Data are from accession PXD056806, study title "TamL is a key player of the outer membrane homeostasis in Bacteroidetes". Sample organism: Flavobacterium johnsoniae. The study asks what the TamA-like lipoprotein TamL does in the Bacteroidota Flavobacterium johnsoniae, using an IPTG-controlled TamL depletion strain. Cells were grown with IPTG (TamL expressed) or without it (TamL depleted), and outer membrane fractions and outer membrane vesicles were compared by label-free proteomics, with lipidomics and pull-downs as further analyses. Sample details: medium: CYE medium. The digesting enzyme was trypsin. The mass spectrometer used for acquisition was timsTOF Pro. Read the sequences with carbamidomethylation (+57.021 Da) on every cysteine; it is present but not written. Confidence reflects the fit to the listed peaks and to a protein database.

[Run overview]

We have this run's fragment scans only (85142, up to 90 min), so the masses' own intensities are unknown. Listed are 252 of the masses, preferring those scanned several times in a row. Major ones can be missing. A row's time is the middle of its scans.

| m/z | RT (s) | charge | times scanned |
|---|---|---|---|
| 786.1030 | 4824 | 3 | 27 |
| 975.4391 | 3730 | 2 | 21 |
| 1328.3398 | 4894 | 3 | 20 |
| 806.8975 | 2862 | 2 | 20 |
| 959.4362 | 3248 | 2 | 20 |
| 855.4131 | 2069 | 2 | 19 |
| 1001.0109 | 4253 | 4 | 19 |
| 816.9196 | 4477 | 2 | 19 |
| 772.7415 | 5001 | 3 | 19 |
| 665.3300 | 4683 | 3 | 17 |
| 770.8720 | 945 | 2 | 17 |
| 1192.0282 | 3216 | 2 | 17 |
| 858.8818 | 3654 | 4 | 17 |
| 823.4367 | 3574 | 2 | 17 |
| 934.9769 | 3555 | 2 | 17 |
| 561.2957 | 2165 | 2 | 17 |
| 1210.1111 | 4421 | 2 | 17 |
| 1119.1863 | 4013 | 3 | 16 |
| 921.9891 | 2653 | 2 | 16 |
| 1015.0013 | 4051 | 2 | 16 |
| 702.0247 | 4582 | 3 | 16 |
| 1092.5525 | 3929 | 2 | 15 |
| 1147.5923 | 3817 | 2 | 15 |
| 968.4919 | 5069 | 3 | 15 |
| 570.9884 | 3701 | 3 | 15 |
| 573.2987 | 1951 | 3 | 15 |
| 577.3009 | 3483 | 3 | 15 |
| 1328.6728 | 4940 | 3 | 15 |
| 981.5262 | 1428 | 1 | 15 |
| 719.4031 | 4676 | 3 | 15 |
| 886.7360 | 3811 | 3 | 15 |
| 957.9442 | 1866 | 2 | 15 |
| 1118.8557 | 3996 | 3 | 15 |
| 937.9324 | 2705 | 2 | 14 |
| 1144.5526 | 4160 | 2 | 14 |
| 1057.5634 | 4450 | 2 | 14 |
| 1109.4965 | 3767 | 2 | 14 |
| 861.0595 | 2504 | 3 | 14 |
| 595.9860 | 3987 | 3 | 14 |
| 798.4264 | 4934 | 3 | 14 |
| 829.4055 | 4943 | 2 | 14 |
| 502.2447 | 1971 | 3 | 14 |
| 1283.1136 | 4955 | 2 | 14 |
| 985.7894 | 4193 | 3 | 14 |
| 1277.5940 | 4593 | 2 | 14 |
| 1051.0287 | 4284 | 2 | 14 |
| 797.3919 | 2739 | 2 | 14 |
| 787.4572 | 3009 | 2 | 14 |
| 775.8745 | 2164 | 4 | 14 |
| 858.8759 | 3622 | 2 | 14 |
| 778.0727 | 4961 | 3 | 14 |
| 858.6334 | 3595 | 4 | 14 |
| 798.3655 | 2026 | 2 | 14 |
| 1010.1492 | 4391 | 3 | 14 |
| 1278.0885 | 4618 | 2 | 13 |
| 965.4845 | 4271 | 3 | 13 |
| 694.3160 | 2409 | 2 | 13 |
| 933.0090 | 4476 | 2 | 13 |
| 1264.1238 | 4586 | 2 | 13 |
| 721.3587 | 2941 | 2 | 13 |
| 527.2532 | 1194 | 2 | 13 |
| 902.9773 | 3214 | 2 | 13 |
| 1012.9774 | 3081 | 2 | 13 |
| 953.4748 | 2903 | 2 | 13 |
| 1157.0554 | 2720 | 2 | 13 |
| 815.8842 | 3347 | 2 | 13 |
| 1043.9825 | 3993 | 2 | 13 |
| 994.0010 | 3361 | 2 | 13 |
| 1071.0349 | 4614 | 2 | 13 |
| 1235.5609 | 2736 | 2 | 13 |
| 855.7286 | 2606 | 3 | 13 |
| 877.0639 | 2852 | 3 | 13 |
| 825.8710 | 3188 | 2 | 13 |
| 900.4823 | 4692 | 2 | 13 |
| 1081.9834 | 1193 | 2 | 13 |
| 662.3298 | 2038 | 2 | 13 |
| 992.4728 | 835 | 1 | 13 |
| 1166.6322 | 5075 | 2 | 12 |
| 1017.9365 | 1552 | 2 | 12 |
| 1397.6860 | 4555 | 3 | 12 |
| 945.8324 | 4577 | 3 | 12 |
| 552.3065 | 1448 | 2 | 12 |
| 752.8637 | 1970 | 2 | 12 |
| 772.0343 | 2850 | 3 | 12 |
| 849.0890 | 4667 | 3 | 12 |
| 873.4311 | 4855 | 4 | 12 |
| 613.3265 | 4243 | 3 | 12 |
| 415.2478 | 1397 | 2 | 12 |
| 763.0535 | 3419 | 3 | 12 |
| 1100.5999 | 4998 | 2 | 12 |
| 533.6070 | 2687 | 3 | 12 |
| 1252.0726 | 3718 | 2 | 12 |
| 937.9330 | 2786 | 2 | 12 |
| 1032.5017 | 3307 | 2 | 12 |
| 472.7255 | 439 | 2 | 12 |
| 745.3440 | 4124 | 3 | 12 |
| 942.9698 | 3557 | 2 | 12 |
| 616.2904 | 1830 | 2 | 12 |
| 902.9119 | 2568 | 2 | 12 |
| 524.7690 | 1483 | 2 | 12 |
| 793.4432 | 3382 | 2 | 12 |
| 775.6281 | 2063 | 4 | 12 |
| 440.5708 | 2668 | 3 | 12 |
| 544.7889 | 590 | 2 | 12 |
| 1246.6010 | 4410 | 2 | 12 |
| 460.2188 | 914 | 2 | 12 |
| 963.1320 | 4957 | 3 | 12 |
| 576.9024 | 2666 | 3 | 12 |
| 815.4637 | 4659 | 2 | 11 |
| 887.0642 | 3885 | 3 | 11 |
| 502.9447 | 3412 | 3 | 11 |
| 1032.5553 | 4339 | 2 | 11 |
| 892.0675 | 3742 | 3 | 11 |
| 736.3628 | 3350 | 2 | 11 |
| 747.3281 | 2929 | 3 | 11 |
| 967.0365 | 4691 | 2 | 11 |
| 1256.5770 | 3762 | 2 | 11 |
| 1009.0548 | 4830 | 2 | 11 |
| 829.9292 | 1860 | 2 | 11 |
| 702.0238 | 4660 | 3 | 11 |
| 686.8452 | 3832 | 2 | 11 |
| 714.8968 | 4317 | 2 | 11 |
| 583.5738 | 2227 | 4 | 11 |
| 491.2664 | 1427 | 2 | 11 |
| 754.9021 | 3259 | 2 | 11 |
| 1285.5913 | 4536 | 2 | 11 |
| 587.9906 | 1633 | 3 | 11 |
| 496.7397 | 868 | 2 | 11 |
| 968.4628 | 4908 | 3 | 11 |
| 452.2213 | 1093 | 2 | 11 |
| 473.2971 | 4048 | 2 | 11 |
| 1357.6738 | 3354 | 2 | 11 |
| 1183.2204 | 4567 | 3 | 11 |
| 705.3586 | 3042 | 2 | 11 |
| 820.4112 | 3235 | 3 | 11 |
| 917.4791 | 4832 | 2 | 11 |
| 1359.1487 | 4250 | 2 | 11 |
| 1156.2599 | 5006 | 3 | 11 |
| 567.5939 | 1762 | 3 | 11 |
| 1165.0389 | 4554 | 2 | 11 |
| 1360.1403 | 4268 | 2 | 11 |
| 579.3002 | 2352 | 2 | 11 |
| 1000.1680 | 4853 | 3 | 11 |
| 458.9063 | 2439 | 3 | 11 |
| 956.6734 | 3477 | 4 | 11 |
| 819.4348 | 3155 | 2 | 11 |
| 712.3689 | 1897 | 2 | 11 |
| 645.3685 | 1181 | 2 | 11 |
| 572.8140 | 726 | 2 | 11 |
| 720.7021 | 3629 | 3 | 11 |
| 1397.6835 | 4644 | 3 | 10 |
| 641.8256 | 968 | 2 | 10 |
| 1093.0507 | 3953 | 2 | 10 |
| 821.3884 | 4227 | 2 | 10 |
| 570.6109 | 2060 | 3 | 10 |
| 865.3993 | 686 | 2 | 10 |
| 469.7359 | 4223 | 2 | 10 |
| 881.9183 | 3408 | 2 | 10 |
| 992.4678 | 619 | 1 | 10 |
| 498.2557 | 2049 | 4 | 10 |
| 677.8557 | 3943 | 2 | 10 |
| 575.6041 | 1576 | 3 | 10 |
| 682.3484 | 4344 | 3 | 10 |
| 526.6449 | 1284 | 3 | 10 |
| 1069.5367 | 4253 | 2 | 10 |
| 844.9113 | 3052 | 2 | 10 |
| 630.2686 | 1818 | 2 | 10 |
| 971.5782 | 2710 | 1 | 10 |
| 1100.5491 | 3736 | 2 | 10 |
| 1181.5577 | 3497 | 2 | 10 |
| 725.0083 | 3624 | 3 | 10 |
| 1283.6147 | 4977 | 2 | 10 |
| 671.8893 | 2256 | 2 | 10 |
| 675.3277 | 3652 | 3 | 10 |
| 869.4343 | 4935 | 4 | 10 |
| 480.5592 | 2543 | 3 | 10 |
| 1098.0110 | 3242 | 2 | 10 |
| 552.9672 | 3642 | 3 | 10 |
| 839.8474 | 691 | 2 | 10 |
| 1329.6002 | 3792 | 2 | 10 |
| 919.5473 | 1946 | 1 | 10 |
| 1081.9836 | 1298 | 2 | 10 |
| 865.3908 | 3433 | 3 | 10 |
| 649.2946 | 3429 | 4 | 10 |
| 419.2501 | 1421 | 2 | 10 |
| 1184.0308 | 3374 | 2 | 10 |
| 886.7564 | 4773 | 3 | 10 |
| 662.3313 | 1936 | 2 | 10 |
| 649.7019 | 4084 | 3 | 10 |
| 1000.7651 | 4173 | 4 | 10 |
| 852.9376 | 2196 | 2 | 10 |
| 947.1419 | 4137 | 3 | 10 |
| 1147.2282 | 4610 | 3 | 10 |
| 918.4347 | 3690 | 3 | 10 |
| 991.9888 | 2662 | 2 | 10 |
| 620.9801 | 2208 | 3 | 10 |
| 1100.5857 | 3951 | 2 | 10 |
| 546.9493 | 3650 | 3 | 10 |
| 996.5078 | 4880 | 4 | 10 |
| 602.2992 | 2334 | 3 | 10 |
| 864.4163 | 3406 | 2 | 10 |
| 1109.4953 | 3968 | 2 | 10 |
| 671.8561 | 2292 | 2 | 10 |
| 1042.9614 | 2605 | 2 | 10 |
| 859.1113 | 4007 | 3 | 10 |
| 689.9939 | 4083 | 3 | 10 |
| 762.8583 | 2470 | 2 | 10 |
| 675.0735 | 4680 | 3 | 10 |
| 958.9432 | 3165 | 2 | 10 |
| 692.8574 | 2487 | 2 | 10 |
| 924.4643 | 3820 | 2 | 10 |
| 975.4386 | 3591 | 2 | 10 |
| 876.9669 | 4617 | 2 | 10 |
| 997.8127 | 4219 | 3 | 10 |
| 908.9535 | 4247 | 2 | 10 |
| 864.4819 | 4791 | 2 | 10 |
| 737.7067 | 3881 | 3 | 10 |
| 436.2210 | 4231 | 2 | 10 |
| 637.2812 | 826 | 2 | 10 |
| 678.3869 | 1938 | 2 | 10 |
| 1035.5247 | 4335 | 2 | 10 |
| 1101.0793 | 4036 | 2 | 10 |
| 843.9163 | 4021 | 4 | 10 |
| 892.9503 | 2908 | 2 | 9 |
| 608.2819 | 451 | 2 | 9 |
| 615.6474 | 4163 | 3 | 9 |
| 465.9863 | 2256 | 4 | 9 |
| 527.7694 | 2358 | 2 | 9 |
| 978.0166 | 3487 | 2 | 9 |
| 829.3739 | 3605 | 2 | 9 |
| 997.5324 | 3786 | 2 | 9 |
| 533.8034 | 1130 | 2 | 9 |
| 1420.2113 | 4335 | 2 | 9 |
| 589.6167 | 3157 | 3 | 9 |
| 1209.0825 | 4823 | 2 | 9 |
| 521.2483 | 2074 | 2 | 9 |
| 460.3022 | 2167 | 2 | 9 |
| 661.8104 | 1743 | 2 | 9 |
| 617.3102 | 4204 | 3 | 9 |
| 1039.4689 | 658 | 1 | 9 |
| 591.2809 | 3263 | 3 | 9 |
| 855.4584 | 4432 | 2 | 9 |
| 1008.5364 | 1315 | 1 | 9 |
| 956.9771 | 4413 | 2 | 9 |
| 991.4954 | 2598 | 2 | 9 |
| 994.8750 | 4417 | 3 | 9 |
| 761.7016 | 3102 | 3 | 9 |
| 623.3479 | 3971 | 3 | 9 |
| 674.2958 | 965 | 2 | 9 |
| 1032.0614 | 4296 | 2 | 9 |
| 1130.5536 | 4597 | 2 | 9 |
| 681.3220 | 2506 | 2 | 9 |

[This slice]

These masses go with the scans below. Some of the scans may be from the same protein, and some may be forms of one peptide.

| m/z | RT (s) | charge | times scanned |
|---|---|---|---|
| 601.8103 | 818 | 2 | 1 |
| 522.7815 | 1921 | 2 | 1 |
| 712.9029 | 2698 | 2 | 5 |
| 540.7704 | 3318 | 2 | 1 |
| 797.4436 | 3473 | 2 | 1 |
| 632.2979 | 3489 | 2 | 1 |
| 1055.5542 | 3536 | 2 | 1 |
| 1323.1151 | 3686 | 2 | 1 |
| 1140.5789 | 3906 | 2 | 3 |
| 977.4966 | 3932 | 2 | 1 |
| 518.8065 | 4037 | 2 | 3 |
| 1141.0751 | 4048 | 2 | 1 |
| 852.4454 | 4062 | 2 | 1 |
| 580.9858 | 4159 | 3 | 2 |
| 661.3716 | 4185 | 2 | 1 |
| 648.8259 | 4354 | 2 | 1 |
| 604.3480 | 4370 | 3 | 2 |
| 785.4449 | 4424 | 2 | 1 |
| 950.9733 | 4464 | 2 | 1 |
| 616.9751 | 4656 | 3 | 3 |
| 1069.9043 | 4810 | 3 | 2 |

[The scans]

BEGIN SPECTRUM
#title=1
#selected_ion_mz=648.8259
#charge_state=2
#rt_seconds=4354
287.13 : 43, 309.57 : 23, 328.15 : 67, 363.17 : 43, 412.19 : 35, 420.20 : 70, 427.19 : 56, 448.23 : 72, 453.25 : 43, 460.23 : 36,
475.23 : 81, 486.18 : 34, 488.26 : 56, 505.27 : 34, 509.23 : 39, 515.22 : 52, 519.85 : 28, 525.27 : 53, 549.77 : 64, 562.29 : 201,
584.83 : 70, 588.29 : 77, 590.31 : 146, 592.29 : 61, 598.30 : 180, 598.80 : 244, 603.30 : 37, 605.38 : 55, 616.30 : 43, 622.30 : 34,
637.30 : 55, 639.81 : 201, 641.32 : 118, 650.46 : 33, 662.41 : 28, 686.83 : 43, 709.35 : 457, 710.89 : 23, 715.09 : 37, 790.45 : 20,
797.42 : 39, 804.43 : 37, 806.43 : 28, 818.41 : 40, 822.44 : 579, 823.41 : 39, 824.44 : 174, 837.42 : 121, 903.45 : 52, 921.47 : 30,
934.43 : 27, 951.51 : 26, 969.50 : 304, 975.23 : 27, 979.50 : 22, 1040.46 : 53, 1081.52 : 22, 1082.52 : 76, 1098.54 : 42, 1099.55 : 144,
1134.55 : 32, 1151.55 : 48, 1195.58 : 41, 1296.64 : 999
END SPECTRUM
Proposed sequence: TPFELSEKMSK, probability 0.55; or TFPELSEKMSK, probability 0.20
Two adjacent residues could be the other way round.
Peak identities for the first candidate: 709.35 y6, 822.44 y7, 1098.54 y9, 549.77 y9++, 1195.58 y10, 598.30 y10++, 475.23 b4, 588.29 b5, 804.43 y7-H2O, 1081.52 y9-NH3, 639.81 precursor-H2O++, 1296.64 precursor, 598.80 y10++ M+1

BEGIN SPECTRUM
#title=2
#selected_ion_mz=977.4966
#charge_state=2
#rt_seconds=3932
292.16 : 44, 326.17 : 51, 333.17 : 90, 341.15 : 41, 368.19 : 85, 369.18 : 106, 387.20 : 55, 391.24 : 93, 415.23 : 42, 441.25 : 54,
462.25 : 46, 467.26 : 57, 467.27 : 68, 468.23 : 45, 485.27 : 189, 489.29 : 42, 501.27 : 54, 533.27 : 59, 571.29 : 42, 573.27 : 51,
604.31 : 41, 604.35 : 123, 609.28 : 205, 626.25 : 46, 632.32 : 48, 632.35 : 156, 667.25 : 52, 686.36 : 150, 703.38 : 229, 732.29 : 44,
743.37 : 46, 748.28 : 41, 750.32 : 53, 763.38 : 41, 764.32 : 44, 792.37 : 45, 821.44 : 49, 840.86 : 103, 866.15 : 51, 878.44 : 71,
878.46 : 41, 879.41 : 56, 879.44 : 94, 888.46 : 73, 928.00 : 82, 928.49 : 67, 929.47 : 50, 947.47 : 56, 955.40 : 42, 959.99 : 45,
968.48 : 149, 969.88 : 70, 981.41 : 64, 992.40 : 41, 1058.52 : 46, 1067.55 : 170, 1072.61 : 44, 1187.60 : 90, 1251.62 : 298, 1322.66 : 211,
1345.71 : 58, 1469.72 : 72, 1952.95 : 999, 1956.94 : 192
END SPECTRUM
Proposed sequence: VVNTAFAGQSTGLVFEGEK, probability 0.90
Protein: Cobalt-zinc-cadmium resistance protein CzcA (SAMN05444388_1253, A0A1M6Y2J2)
Peak identities: 609.28 y5, 821.44 y7, 878.46 y8, 1251.62 y12, 1322.66 y13, 1469.72 y14, 878.44 y17++, 485.27 b5, 632.35 b6, 703.38 b7, 888.46 b9, 1345.71 b14, 467.26 b5-H2O, 686.36 b7-NH3, 743.37 b8-NH3, 1058.52 b11-H2O, 604.35 a6, 968.48 precursor-H2O++

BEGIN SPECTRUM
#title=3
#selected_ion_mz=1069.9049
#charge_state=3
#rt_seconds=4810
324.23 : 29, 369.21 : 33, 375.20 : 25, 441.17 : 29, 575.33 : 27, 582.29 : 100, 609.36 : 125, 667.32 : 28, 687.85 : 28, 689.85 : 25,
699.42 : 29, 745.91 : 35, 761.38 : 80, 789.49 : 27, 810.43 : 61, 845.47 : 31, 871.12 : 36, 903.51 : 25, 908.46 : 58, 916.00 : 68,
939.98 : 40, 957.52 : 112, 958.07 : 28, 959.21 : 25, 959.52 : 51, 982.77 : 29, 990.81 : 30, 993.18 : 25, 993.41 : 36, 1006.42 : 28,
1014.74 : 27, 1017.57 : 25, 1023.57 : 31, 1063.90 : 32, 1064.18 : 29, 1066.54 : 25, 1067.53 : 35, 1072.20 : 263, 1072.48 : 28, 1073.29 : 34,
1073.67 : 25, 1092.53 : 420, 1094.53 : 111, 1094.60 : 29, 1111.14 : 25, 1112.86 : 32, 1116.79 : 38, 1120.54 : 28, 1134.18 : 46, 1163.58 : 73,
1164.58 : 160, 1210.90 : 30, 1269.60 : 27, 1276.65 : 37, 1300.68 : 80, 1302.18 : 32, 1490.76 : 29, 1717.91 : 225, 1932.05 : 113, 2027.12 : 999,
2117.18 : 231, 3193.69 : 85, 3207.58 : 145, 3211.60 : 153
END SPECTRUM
Proposed sequence: LPIDAVPDITNNQVQVITIAPSFGATDIER, probability 0.90
Protein: Cobalt-zinc-cadmium resistance protein CzcA (SAMN05444388_1253, A0A1M6Y2J2)
Peak identities: 761.38 y7, 908.46 y8, 1092.53 y10, 1163.58 y11, 582.29 y11++, 1276.65 y12, 745.91 y14++, 324.23 b3, 609.36 b6, 1490.76 b14, 1717.91 b16, 1932.05 b18, 1017.57 b10-H2O, 2027.12 b19-H2O, 1063.90 precursor-H2O+++, 369.21 IAPS internal

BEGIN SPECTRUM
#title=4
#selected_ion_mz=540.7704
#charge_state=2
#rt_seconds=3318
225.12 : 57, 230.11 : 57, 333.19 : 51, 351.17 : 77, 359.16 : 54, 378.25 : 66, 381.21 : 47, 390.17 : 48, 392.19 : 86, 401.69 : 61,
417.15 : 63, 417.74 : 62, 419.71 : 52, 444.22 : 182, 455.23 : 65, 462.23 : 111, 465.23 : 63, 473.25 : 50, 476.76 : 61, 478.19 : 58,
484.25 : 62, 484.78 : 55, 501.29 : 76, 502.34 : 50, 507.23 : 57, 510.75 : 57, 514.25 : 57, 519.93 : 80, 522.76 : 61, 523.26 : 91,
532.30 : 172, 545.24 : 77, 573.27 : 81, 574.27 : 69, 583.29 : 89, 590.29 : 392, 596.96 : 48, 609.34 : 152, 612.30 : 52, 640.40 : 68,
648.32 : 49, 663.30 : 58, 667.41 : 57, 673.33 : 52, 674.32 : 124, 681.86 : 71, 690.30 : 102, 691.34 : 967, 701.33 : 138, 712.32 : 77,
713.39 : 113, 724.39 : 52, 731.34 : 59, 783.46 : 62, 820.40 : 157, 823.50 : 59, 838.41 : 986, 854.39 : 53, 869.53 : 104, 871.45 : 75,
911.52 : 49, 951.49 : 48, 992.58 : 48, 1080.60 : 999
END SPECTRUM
Proposed sequence: ELFTQEWK, probability 0.99
Protein: Cobalt-zinc-cadmium resistance protein CzcA (SAMN05444388_1253, A0A1M6Y2J2)
Peak identities: 333.19 y2, 462.23 y3, 590.29 y4, 691.34 y5, 838.41 y6, 419.71 y6++, 951.49 y7, 444.22 y3-H2O, 573.27 y4-NH3, 673.33 y5-H2O, 674.32 y5-NH3, 820.40 y6-H2O, 225.12 b2-H2O, 473.25 b4-H2O, 359.16 TQE internal, 545.24 TQEW internal

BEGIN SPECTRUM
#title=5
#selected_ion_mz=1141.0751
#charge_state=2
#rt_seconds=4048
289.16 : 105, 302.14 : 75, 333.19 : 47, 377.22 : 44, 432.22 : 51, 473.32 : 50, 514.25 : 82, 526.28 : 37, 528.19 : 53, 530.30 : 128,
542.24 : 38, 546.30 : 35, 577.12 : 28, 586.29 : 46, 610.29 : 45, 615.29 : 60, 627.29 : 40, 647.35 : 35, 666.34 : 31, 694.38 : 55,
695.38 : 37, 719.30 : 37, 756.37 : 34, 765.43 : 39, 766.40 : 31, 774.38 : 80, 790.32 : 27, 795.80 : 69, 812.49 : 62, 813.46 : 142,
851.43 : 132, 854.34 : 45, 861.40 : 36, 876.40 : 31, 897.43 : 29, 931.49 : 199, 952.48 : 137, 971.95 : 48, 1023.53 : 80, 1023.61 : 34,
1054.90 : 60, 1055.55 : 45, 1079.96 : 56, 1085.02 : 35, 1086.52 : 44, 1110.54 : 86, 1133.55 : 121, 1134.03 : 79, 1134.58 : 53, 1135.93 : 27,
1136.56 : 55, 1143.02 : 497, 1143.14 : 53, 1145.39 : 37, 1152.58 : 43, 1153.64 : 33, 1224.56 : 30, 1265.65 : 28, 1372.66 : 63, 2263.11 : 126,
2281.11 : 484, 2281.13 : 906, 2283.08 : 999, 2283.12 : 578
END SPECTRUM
Proposed sequence: ITESITENQLQ(deam)ATSAYLQNR, probability 0.40; or ITESITENQLQATSAYLQNR selected as M+1, probability 0.25
A deamidated peptide is hard to tell from a heavier isotope of the unmodified one.
Protein: Cobalt-zinc-cadmium resistance protein CzcA (SAMN05444388_1253, A0A1M6Y2J2), if the peptide is right
Peak identities for the first candidate: 289.16 y2, 530.30 y4, 851.43 y7, 952.48 y8, 1023.53 y9, 1152.58 y10, 1265.65 y11, 774.38 b7, 1134.58 y10-H2O, 526.28 b5-H2O, 756.37 b7-H2O, 2281.13 precursor

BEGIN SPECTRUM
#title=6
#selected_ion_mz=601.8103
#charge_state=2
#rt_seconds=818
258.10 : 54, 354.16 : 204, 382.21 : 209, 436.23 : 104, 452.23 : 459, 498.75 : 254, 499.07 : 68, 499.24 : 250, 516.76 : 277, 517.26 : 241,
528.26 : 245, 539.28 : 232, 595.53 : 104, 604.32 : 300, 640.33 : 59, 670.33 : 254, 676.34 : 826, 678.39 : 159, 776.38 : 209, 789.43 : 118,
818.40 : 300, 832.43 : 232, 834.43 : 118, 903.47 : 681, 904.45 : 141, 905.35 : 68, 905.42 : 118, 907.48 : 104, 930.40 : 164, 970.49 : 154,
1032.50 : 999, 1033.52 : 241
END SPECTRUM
Proposed sequence: AVEAGVHAYASK, probability 0.90
Protein: 3-hydroxy-3-methylglutaryl coenzyme A reductase (SAMN05444388_101523, A0A1M5GR14)
Peak identities: 539.28 y5, 676.34 y6, 832.43 y8, 903.47 y9, 452.23 y9++, 1032.50 y10, 516.76 y10++

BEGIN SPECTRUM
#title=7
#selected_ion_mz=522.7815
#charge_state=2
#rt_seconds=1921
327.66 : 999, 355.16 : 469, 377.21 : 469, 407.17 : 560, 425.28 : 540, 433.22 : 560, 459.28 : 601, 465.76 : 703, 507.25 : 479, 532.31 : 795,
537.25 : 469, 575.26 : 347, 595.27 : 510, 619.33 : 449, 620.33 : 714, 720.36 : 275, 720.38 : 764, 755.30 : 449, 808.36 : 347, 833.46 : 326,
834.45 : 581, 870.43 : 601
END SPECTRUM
Proposed sequence: NPLTLEETK, probability 0.99
Protein: Helix-turn-helix domain protein (Fjoh_3445, A5FEA4)
Peak identities: 377.21 y3, 619.33 y5, 720.38 y6, 833.46 y7, 465.76 y8++

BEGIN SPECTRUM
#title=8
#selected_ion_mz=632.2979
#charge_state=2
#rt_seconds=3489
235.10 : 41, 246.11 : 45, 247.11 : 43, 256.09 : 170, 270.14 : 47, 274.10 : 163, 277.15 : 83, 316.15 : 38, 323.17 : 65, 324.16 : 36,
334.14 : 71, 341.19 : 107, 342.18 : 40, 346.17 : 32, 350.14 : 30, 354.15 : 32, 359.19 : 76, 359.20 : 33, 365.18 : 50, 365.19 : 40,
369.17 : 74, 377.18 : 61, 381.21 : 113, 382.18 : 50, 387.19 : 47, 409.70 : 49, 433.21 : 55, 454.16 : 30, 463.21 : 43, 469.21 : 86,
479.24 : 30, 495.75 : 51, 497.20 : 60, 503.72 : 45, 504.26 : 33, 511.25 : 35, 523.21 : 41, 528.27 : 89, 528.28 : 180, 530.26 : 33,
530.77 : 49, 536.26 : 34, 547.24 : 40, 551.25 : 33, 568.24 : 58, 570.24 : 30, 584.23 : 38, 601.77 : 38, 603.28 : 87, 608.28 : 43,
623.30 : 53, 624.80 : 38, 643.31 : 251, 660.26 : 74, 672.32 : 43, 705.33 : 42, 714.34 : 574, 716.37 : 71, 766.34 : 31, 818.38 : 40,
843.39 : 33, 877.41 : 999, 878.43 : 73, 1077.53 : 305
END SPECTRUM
Proposed sequence: ADSLYADFYAK, probability 0.99
Protein: Cobalt-zinc-cadmium resistance protein CzcA (SAMN05444388_1253, A0A1M6Y2J2)
Peak identities: 381.21 y3, 528.28 y4, 643.31 y5, 714.34 y6, 877.41 y7, 495.75 y8++, 1077.53 y9, 274.10 b3, 387.19 b4, 511.25 y4-NH3, 530.26 y9-H2O++, 256.09 b3-H2O, 369.17 b4-H2O, 603.28 b6-H2O, 246.11 a3, 623.30 precursor-H2O++, 316.15 DSL internal, 334.14 ADF internal, 350.14 YAD internal, 497.20 YADF internal

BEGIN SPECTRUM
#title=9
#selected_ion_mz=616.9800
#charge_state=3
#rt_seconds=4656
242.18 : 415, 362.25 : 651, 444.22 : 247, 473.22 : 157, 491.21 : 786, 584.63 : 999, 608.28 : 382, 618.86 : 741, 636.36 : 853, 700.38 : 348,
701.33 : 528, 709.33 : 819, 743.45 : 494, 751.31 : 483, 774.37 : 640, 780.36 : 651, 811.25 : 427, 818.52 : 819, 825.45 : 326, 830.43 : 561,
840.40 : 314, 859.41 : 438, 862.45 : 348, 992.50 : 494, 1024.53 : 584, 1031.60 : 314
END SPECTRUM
Proposed sequence: GIMNGVDAVVLATGNDFR, probability 0.90
Protein: 3-hydroxy-3-methylglutaryl coenzyme A reductase (SAMN05444388_101523, A0A1M5GR14)
Peak identities: 608.28 y5, 709.33 y6, 780.36 y7, 992.50 y9, 473.22 b5, 840.40 b9-NH3

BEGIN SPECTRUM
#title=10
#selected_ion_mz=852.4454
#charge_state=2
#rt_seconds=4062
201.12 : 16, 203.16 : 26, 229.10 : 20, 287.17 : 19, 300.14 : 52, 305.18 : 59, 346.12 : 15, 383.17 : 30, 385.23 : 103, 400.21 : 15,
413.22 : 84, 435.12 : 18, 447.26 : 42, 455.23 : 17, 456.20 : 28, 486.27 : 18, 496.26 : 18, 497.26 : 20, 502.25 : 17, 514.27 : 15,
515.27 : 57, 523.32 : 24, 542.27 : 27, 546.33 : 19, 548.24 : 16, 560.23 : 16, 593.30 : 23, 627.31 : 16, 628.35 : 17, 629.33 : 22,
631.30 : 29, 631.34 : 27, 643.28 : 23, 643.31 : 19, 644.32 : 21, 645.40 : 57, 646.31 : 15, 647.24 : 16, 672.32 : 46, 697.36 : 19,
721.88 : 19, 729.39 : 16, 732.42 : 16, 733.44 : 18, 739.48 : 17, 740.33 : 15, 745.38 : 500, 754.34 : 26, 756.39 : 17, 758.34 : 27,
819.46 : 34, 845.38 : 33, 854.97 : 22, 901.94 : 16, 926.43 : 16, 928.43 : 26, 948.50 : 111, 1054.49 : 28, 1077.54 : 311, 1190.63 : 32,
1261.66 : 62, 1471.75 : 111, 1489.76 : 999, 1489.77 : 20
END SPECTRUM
Proposed sequence: TIPMAIEESSVVAAASK, probability 0.99
Protein: 3-hydroxy-3-methylglutaryl coenzyme A reductase (SAMN05444388_101523, A0A1M5GR14)
Peak identities: 305.18 y3, 447.26 y5, 546.33 y6, 645.40 y7, 732.42 y8, 819.46 y9, 948.50 y10, 1077.54 y11, 1190.63 y12, 1261.66 y13, 631.34 y13++, 1489.76 y15, 745.38 y15++, 514.27 b5, 756.39 b7, 287.17 y3-H2O, 628.35 y7-NH3, 1471.75 y15-H2O, 496.26 b5-H2O, 486.27 a5, 300.14 PMA internal, 346.12 EES internal, 413.22 IPMA internal, 542.27 PMAIE internal

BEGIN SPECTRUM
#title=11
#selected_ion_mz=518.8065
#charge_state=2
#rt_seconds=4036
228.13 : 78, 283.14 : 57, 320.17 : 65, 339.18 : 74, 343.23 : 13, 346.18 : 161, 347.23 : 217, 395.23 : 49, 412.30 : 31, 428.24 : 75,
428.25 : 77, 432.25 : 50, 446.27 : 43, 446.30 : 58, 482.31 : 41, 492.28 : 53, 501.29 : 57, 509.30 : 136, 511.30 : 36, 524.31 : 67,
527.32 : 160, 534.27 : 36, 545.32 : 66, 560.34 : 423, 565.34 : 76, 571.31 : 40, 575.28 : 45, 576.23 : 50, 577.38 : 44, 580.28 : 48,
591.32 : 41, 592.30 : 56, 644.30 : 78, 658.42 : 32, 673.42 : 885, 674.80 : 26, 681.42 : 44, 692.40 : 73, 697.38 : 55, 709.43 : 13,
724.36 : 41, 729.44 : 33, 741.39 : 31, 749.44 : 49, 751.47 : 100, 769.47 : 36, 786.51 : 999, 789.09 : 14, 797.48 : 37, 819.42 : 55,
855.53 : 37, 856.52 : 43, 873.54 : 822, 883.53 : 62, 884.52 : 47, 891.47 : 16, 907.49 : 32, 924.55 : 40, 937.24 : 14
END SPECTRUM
Proposed sequence: YSLLNVSLK, probability 0.99
Protein: Cobalt-zinc-cadmium resistance protein CzcA (SAMN05444388_1253, A0A1M6Y2J2)
Peak identities: 347.23 y3, 446.30 y4, 560.34 y5, 673.42 y6, 786.51 y7, 873.54 y8, 591.32 b5, 769.47 y7-NH3, 855.53 y8-H2O, 856.52 y8-NH3, 346.18 b3-H2O

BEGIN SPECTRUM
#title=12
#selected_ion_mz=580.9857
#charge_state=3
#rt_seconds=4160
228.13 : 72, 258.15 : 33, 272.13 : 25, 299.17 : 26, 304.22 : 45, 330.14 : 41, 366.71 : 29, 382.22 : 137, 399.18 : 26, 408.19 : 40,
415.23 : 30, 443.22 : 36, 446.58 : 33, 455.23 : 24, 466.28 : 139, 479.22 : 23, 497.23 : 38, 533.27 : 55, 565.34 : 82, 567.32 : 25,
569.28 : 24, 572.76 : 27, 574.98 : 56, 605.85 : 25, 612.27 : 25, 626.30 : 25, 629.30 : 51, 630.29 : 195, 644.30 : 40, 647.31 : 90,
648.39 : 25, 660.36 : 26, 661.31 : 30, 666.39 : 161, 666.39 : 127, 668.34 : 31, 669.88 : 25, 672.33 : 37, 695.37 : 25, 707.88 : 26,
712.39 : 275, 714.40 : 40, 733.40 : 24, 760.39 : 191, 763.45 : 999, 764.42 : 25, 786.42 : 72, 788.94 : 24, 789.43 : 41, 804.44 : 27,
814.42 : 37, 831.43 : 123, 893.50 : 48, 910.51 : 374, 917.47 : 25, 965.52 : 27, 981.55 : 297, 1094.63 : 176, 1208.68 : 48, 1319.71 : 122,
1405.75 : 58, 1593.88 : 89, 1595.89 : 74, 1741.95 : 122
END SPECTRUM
Proposed sequence: FGISQNIAFPTVYKR, probability 0.99
Protein: Cobalt-zinc-cadmium resistance protein CzcA (SAMN05444388_1253, A0A1M6Y2J2)
Peak identities: 466.28 y3, 565.34 y4, 666.39 y5, 763.45 y6, 382.22 y6++, 910.51 y7, 981.55 y8, 1094.63 y9, 1208.68 y10, 712.39 y12++, 1593.88 y14, 533.27 b5, 647.31 b6, 760.39 b7, 831.43 b8, 648.39 y5-H2O, 1319.71 y11-NH3, 660.36 y11-NH3++, 1405.75 y12-H2O, 788.94 y14-NH3++, 629.30 b6-H2O, 630.29 b6-NH3, 814.42 b8-NH3, 574.98 precursor-H2O+++, 258.15 GIS internal, 330.14 SQN internal

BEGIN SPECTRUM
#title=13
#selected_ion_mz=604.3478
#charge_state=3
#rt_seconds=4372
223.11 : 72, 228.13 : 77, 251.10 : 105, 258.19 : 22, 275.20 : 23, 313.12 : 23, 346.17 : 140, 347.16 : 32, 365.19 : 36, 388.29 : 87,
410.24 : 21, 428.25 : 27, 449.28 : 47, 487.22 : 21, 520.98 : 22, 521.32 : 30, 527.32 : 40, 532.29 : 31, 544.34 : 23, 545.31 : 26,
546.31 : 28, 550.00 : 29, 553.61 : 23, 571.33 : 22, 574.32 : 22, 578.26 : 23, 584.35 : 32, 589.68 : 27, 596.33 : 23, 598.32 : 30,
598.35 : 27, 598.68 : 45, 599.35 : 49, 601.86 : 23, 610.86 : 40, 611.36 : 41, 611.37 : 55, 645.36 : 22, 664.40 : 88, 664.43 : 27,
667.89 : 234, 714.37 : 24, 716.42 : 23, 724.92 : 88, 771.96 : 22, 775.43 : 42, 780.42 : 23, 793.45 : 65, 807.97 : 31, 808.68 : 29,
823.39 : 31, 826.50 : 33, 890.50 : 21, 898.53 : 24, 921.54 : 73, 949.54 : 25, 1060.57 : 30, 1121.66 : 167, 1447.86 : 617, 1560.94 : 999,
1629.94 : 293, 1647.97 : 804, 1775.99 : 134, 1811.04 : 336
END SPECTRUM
Against scan 11, the neutral mass is about 774.42 Da heavier. Moved by the same mass: scan 11's y3 to 1121.66 (y9 here), y6 to 1447.86 (y12 here), y7 to 1560.94 (y13 here), y8 to 1647.97 (y14 here).
Proposed sequence: YSLLNVSLKEFELKK, probability 0.99
Protein: Cobalt-zinc-cadmium resistance protein CzcA (SAMN05444388_1253, A0A1M6Y2J2)
Peak identities: 275.20 y2, 388.29 y3, 664.40 y5, 793.45 y6, 921.54 y7, 1121.66 y9, 610.86 y10++, 667.89 y11++, 1447.86 y12, 1560.94 y13, 520.98 y13+++, 1647.97 y14, 550.00 y14+++, 251.10 b2, 890.50 b8, 574.32 b10++, 775.43 y6-H2O, 601.86 y10-H2O++, 771.96 y13-H2O++, 1629.94 y14-H2O, 346.17 b3-H2O, 223.11 a2, 598.35 precursor-H2O+++, 598.68 precursor-NH3+++, 1811.04 precursor, 521.32 y13+++ M+1

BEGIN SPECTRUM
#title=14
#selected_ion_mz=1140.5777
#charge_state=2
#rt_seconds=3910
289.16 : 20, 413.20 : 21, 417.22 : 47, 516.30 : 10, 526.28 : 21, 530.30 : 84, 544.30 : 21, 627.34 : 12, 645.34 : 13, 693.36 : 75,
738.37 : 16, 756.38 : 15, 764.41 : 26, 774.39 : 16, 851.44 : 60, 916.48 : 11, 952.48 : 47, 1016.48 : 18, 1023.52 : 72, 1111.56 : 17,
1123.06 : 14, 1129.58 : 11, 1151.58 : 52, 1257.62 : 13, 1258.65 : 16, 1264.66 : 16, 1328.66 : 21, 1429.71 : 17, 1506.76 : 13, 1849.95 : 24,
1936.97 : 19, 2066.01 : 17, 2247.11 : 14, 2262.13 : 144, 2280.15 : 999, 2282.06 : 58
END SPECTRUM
Proposed sequence: ITESITENQLQATSAYLQNR, probability 0.99
Protein: Cobalt-zinc-cadmium resistance protein CzcA (SAMN05444388_1253, A0A1M6Y2J2)
Peak identities: 289.16 y2, 417.22 y3, 530.30 y4, 693.36 y5, 764.41 y6, 851.44 y7, 952.48 y8, 1023.52 y9, 1151.58 y10, 1264.66 y11, 1506.76 y13, 1849.95 y16, 1936.97 y17, 2066.01 y18, 544.30 b5, 645.34 b6, 774.39 b7, 1016.48 b9, 1129.58 b10, 1257.62 b11, 1328.66 b12, 1429.71 b13, 916.48 y16-H2O++, 413.20 b4-H2O, 526.28 b5-H2O, 627.34 b6-H2O, 756.38 b7-H2O, 1111.56 b10-H2O, 516.30 a5, 2280.15 precursor

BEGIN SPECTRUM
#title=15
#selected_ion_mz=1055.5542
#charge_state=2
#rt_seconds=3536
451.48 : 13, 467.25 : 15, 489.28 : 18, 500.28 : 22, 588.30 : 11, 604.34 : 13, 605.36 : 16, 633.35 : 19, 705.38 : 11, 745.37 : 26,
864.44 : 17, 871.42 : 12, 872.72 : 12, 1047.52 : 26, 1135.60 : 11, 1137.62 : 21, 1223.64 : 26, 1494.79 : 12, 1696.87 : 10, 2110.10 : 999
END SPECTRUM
Proposed sequence: VVNTAFAGQSTGLVFEGEKR, probability 0.60
Protein: Cobalt-zinc-cadmium resistance protein CzcA (SAMN05444388_1253, A0A1M6Y2J2), if the peptide is right
Peak identities: 489.28 y4, 864.44 y7, 1135.60 y10, 1696.87 y16, 467.25 b5-H2O, 871.42 b9-NH3, 2110.10 precursor

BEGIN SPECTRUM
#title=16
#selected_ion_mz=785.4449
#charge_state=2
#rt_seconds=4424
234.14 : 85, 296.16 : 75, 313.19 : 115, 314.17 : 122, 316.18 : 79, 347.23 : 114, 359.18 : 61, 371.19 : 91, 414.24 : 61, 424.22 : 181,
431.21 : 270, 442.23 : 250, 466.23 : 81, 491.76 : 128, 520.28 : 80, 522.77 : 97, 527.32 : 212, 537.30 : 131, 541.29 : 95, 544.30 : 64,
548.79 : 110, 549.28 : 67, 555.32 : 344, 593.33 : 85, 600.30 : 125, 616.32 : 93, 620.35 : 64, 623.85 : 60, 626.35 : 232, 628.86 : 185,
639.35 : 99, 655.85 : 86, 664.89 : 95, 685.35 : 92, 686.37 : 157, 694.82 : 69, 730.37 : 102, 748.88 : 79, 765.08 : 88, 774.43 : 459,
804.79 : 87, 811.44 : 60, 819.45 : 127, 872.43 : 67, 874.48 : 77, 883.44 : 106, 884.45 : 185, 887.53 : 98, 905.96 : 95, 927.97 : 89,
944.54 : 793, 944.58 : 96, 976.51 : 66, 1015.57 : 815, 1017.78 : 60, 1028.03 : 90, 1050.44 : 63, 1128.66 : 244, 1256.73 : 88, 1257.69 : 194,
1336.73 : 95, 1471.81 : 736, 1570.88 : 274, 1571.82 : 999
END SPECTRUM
Proposed sequence: ELAQLAGIDQALISK, probability 0.99
Protein: Helix-turn-helix domain protein (Fjoh_3445, A5FEA4)
Peak identities: 234.14 y2, 347.23 y3, 774.43 y7, 887.53 y8, 944.54 y9, 1015.57 y10, 1128.66 y11, 1256.73 y12, 628.86 y12++, 314.17 b3, 442.23 b4, 555.32 b5, 626.35 b6, 1336.73 b13, 620.35 y12-NH3++, 296.16 b3-H2O, 424.22 b4-H2O, 537.30 b5-H2O, 527.32 a5, 313.19 LAQ internal
Probable co-eluting peptide: TSLEIWKDALTNVM(ox)PHVEVR/3 at m/z 785.41, with 431.21 b4, 544.30 b5, 639.35 y5, 883.44 y7

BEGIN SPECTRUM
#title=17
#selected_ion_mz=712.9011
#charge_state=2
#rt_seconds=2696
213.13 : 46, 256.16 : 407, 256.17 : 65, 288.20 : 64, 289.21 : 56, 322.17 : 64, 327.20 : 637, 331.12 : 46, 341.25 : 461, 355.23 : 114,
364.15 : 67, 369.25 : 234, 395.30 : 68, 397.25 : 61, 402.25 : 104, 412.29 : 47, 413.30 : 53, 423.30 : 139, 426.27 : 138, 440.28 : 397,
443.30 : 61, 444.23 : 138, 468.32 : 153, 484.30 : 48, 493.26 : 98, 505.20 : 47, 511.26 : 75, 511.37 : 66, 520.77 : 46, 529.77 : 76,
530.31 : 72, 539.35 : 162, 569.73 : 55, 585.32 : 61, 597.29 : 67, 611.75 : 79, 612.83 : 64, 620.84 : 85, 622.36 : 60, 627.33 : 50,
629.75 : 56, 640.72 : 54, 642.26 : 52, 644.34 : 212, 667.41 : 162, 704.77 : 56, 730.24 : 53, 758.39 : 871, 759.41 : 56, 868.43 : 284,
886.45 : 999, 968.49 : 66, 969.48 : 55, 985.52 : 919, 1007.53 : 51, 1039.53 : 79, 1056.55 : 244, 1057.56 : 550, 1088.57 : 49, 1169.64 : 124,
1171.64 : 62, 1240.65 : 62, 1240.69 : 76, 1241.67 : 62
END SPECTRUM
Proposed sequence: AIALAVQNNQNLR, probability 0.99
Protein: Cobalt-zinc-cadmium resistance protein CzcA (SAMN05444388_1253, A0A1M6Y2J2)
Peak identities: 288.20 y2, 402.25 y3, 530.31 y4, 644.34 y5, 758.39 y6, 886.45 y7, 985.52 y8, 493.26 y8++, 1056.55 y9, 1169.64 y10, 585.32 y10++, 1240.69 y11, 620.84 y11++, 256.17 b3, 369.25 b4, 440.28 b5, 539.35 b6, 667.41 b7, 627.33 y5-NH3, 968.49 y8-NH3, 1039.53 y9-NH3, 341.25 a4, 412.29 a5, 355.23 ALAV internal

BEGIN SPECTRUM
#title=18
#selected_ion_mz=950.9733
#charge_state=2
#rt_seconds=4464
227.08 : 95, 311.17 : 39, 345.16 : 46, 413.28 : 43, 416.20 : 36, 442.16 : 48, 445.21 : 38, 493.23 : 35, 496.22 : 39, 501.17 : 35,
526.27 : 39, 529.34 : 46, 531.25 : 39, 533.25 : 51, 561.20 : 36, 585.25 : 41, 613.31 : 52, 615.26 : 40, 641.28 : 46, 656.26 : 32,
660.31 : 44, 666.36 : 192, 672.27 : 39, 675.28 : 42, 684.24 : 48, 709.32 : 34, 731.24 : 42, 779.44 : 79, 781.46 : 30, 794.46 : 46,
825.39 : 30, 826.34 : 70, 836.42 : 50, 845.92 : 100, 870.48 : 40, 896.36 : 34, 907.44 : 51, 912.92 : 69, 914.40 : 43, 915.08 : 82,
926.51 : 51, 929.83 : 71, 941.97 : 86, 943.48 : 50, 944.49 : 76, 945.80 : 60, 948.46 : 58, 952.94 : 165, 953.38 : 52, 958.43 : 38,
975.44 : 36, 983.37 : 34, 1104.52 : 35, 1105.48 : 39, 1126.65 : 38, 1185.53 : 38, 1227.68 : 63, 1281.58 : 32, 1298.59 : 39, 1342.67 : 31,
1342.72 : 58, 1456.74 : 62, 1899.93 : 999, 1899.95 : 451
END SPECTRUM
Proposed sequence: SQTQNDTSIFINYITR, probability 0.90
Protein: Helix-turn-helix domain protein (Fjoh_3445, A5FEA4)
Peak identities: 666.36 y5, 779.44 y6, 926.51 y7, 1227.68 y10, 1456.74 y12, 975.44 b9, 656.26 b6-H2O, 1105.48 b10-NH3, 941.97 precursor-H2O++

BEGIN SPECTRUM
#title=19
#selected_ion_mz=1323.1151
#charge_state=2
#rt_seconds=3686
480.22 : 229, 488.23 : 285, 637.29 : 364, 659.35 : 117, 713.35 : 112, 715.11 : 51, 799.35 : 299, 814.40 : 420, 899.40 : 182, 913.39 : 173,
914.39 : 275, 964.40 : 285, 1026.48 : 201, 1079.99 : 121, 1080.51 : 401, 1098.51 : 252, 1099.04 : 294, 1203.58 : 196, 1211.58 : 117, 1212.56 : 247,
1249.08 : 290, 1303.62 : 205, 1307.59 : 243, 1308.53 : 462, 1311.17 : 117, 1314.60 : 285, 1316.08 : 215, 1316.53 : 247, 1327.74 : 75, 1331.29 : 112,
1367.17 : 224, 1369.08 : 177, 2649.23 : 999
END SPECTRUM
Proposed sequence: TSADIPQTGITADYGQINSAYN(deam)DTK, probability 0.60
Protein: Cobalt-zinc-cadmium resistance protein CzcA (SAMN05444388_1253, A0A1M6Y2J2), if the peptide is right
Peak identities: 799.35 y7, 913.39 y8, 1026.48 y9, 488.23 b5, 713.35 b7, 814.40 b8, 1314.60 precursor-NH3++

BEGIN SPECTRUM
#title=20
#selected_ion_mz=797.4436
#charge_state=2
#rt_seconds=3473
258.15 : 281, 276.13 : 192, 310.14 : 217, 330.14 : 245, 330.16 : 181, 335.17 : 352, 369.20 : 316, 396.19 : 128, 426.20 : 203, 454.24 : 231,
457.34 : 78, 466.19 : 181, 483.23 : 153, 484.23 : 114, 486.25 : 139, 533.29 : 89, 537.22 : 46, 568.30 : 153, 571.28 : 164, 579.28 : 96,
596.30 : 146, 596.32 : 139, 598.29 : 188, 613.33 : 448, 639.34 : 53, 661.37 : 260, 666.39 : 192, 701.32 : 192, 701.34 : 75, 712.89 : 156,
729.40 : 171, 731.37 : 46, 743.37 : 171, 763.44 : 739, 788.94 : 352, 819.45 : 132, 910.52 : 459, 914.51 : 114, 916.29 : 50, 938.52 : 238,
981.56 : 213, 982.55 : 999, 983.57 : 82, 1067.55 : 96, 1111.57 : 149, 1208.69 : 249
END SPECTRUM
Compared with scan 12, this peptide measures about 147.06 Da lighter. Shared peaks include that scan's y5, y6, y7, y8 and y10. Moved by the same mass: that scan's b7 to 613.33 (b6 here).
Proposed sequence: GISQNIAFPTVYKR, probability 0.90
Protein: Cobalt-zinc-cadmium resistance protein CzcA (SAMN05444388_1253, A0A1M6Y2J2)
Peak identities: 666.39 y5, 763.44 y6, 910.52 y7, 981.56 y8, 1208.69 y10, 258.15 b3, 613.33 b6, 483.23 b5-NH3, 596.30 b6-NH3, 1111.57 b11-NH3, 788.94 precursor-NH3++, 330.14 SQN internal

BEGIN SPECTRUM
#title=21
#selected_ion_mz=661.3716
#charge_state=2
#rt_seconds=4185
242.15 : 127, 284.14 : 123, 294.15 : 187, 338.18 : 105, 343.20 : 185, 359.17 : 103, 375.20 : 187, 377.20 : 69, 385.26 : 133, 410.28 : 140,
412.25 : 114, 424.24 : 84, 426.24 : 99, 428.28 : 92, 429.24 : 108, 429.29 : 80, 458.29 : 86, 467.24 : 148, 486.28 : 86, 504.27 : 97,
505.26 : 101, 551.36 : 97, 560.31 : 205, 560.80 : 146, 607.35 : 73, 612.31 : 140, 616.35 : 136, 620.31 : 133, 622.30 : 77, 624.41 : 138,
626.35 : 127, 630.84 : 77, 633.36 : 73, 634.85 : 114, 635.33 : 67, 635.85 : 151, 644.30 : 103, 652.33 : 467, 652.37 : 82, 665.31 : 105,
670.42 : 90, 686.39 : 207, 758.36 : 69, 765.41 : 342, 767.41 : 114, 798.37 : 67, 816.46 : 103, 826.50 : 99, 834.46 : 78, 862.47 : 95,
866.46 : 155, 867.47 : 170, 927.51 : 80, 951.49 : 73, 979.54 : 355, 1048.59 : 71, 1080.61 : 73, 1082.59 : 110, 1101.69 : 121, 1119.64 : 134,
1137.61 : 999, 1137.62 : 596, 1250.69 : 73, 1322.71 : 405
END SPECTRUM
Proposed sequence: AIGTLTLFQTEK, probability 0.99
Protein: GCN5-related N-acetyltransferase (Fjoh_4304, A5FBV7)
Peak identities: 377.20 y3, 505.26 y4, 652.33 y5, 765.41 y6, 866.46 y7, 979.54 y8, 1080.61 y9, 1137.62 y10, 1250.69 y11, 242.15 b3, 343.20 b4, 670.42 b7, 560.31 y10-H2O++, 560.80 y10-NH3++, 652.37 precursor-H2O++, 867.47 y7 M+1

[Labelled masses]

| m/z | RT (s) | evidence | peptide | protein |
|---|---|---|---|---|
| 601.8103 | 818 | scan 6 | AVEAGVHAYASK | 3-hydroxy-3-methylglutaryl coenzyme A reductase (A0A1M5GR14) |
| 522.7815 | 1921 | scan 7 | NPLTLEETK | Helix-turn-helix domain protein (A5FEA4) |
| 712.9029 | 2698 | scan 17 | AIALAVQNNQNLR | Cobalt-zinc-cadmium resistance protein CzcA (A0A1M6Y2J2) |
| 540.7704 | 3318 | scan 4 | ELFTQEWK | Cobalt-zinc-cadmium resistance protein CzcA (A0A1M6Y2J2) |
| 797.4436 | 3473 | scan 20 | GISQNIAFPTVYKR | Cobalt-zinc-cadmium resistance protein CzcA (A0A1M6Y2J2) |
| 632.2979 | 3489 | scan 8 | ADSLYADFYAK | Cobalt-zinc-cadmium resistance protein CzcA (A0A1M6Y2J2) |
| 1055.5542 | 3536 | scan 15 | VVNTAFAGQSTGLVFEGEKR (uncertain) | Cobalt-zinc-cadmium resistance protein CzcA (A0A1M6Y2J2), if the peptide is right |
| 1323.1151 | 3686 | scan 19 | TSADIPQTGITADYGQINSAYN(deam)DTK (uncertain) | Cobalt-zinc-cadmium resistance protein CzcA (A0A1M6Y2J2), if the peptide is right |
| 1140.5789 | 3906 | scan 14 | ITESITENQLQATSAYLQNR | Cobalt-zinc-cadmium resistance protein CzcA (A0A1M6Y2J2) |
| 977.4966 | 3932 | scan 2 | VVNTAFAGQSTGLVFEGEK | Cobalt-zinc-cadmium resistance protein CzcA (A0A1M6Y2J2) |
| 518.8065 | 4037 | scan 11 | YSLLNVSLK | Cobalt-zinc-cadmium resistance protein CzcA (A0A1M6Y2J2) |
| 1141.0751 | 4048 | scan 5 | ITESITENQLQ(deam)ATSAYLQNR (only a guess) | Cobalt-zinc-cadmium resistance protein CzcA (A0A1M6Y2J2), if the peptide is right |
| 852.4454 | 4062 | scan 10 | TIPMAIEESSVVAAASK | 3-hydroxy-3-methylglutaryl coenzyme A reductase (A0A1M5GR14) |
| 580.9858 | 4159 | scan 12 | FGISQNIAFPTVYKR | Cobalt-zinc-cadmium resistance protein CzcA (A0A1M6Y2J2) |
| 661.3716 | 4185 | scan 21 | AIGTLTLFQTEK | GCN5-related N-acetyltransferase (A5FBV7) |
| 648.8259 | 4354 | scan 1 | TPFELSEKMSK (uncertain) | - |
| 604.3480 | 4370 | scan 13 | YSLLNVSLKEFELKK | Cobalt-zinc-cadmium resistance protein CzcA (A0A1M6Y2J2) |
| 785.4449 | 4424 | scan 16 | ELAQLAGIDQALISK | Helix-turn-helix domain protein (A5FEA4) |
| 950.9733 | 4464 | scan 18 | SQTQNDTSIFINYITR | Helix-turn-helix domain protein (A5FEA4) |
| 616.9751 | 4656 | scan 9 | GIMNGVDAVVLATGNDFR | 3-hydroxy-3-methylglutaryl coenzyme A reductase (A0A1M5GR14) |
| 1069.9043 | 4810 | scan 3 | LPIDAVPDITNNQVQVITIAPSFGATDIER | Cobalt-zinc-cadmium resistance protein CzcA (A0A1M6Y2J2) |

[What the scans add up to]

- Scans 2, 3, 4, 8, 11, 12, 13, 14, 17 and 20: 10 peptides of Cobalt-zinc-cadmium resistance protein CzcA (SAMN05444388_1253, A0A1M6Y2J2). These scans cover residues 34-63, 752-770, 1075-1087, 1127-1141, 1144-1166, 1188-1198 and 1348-1367 of its 1446 residues. Scans 5, 15 and 19 may belong here too.
- Scans 6, 9 and 10: 3 peptides of 3-hydroxy-3-methylglutaryl coenzyme A reductase (SAMN05444388_101523, A0A1M5GR14). These scans cover residues 78-94 and 280-309 of its 437 residues.
- Scans 7, 16 and 18: 3 peptides of Helix-turn-helix domain protein (Fjoh_3445, A5FEA4). These scans cover residues 18-32, 147-155 and 305-320 of its 335 residues.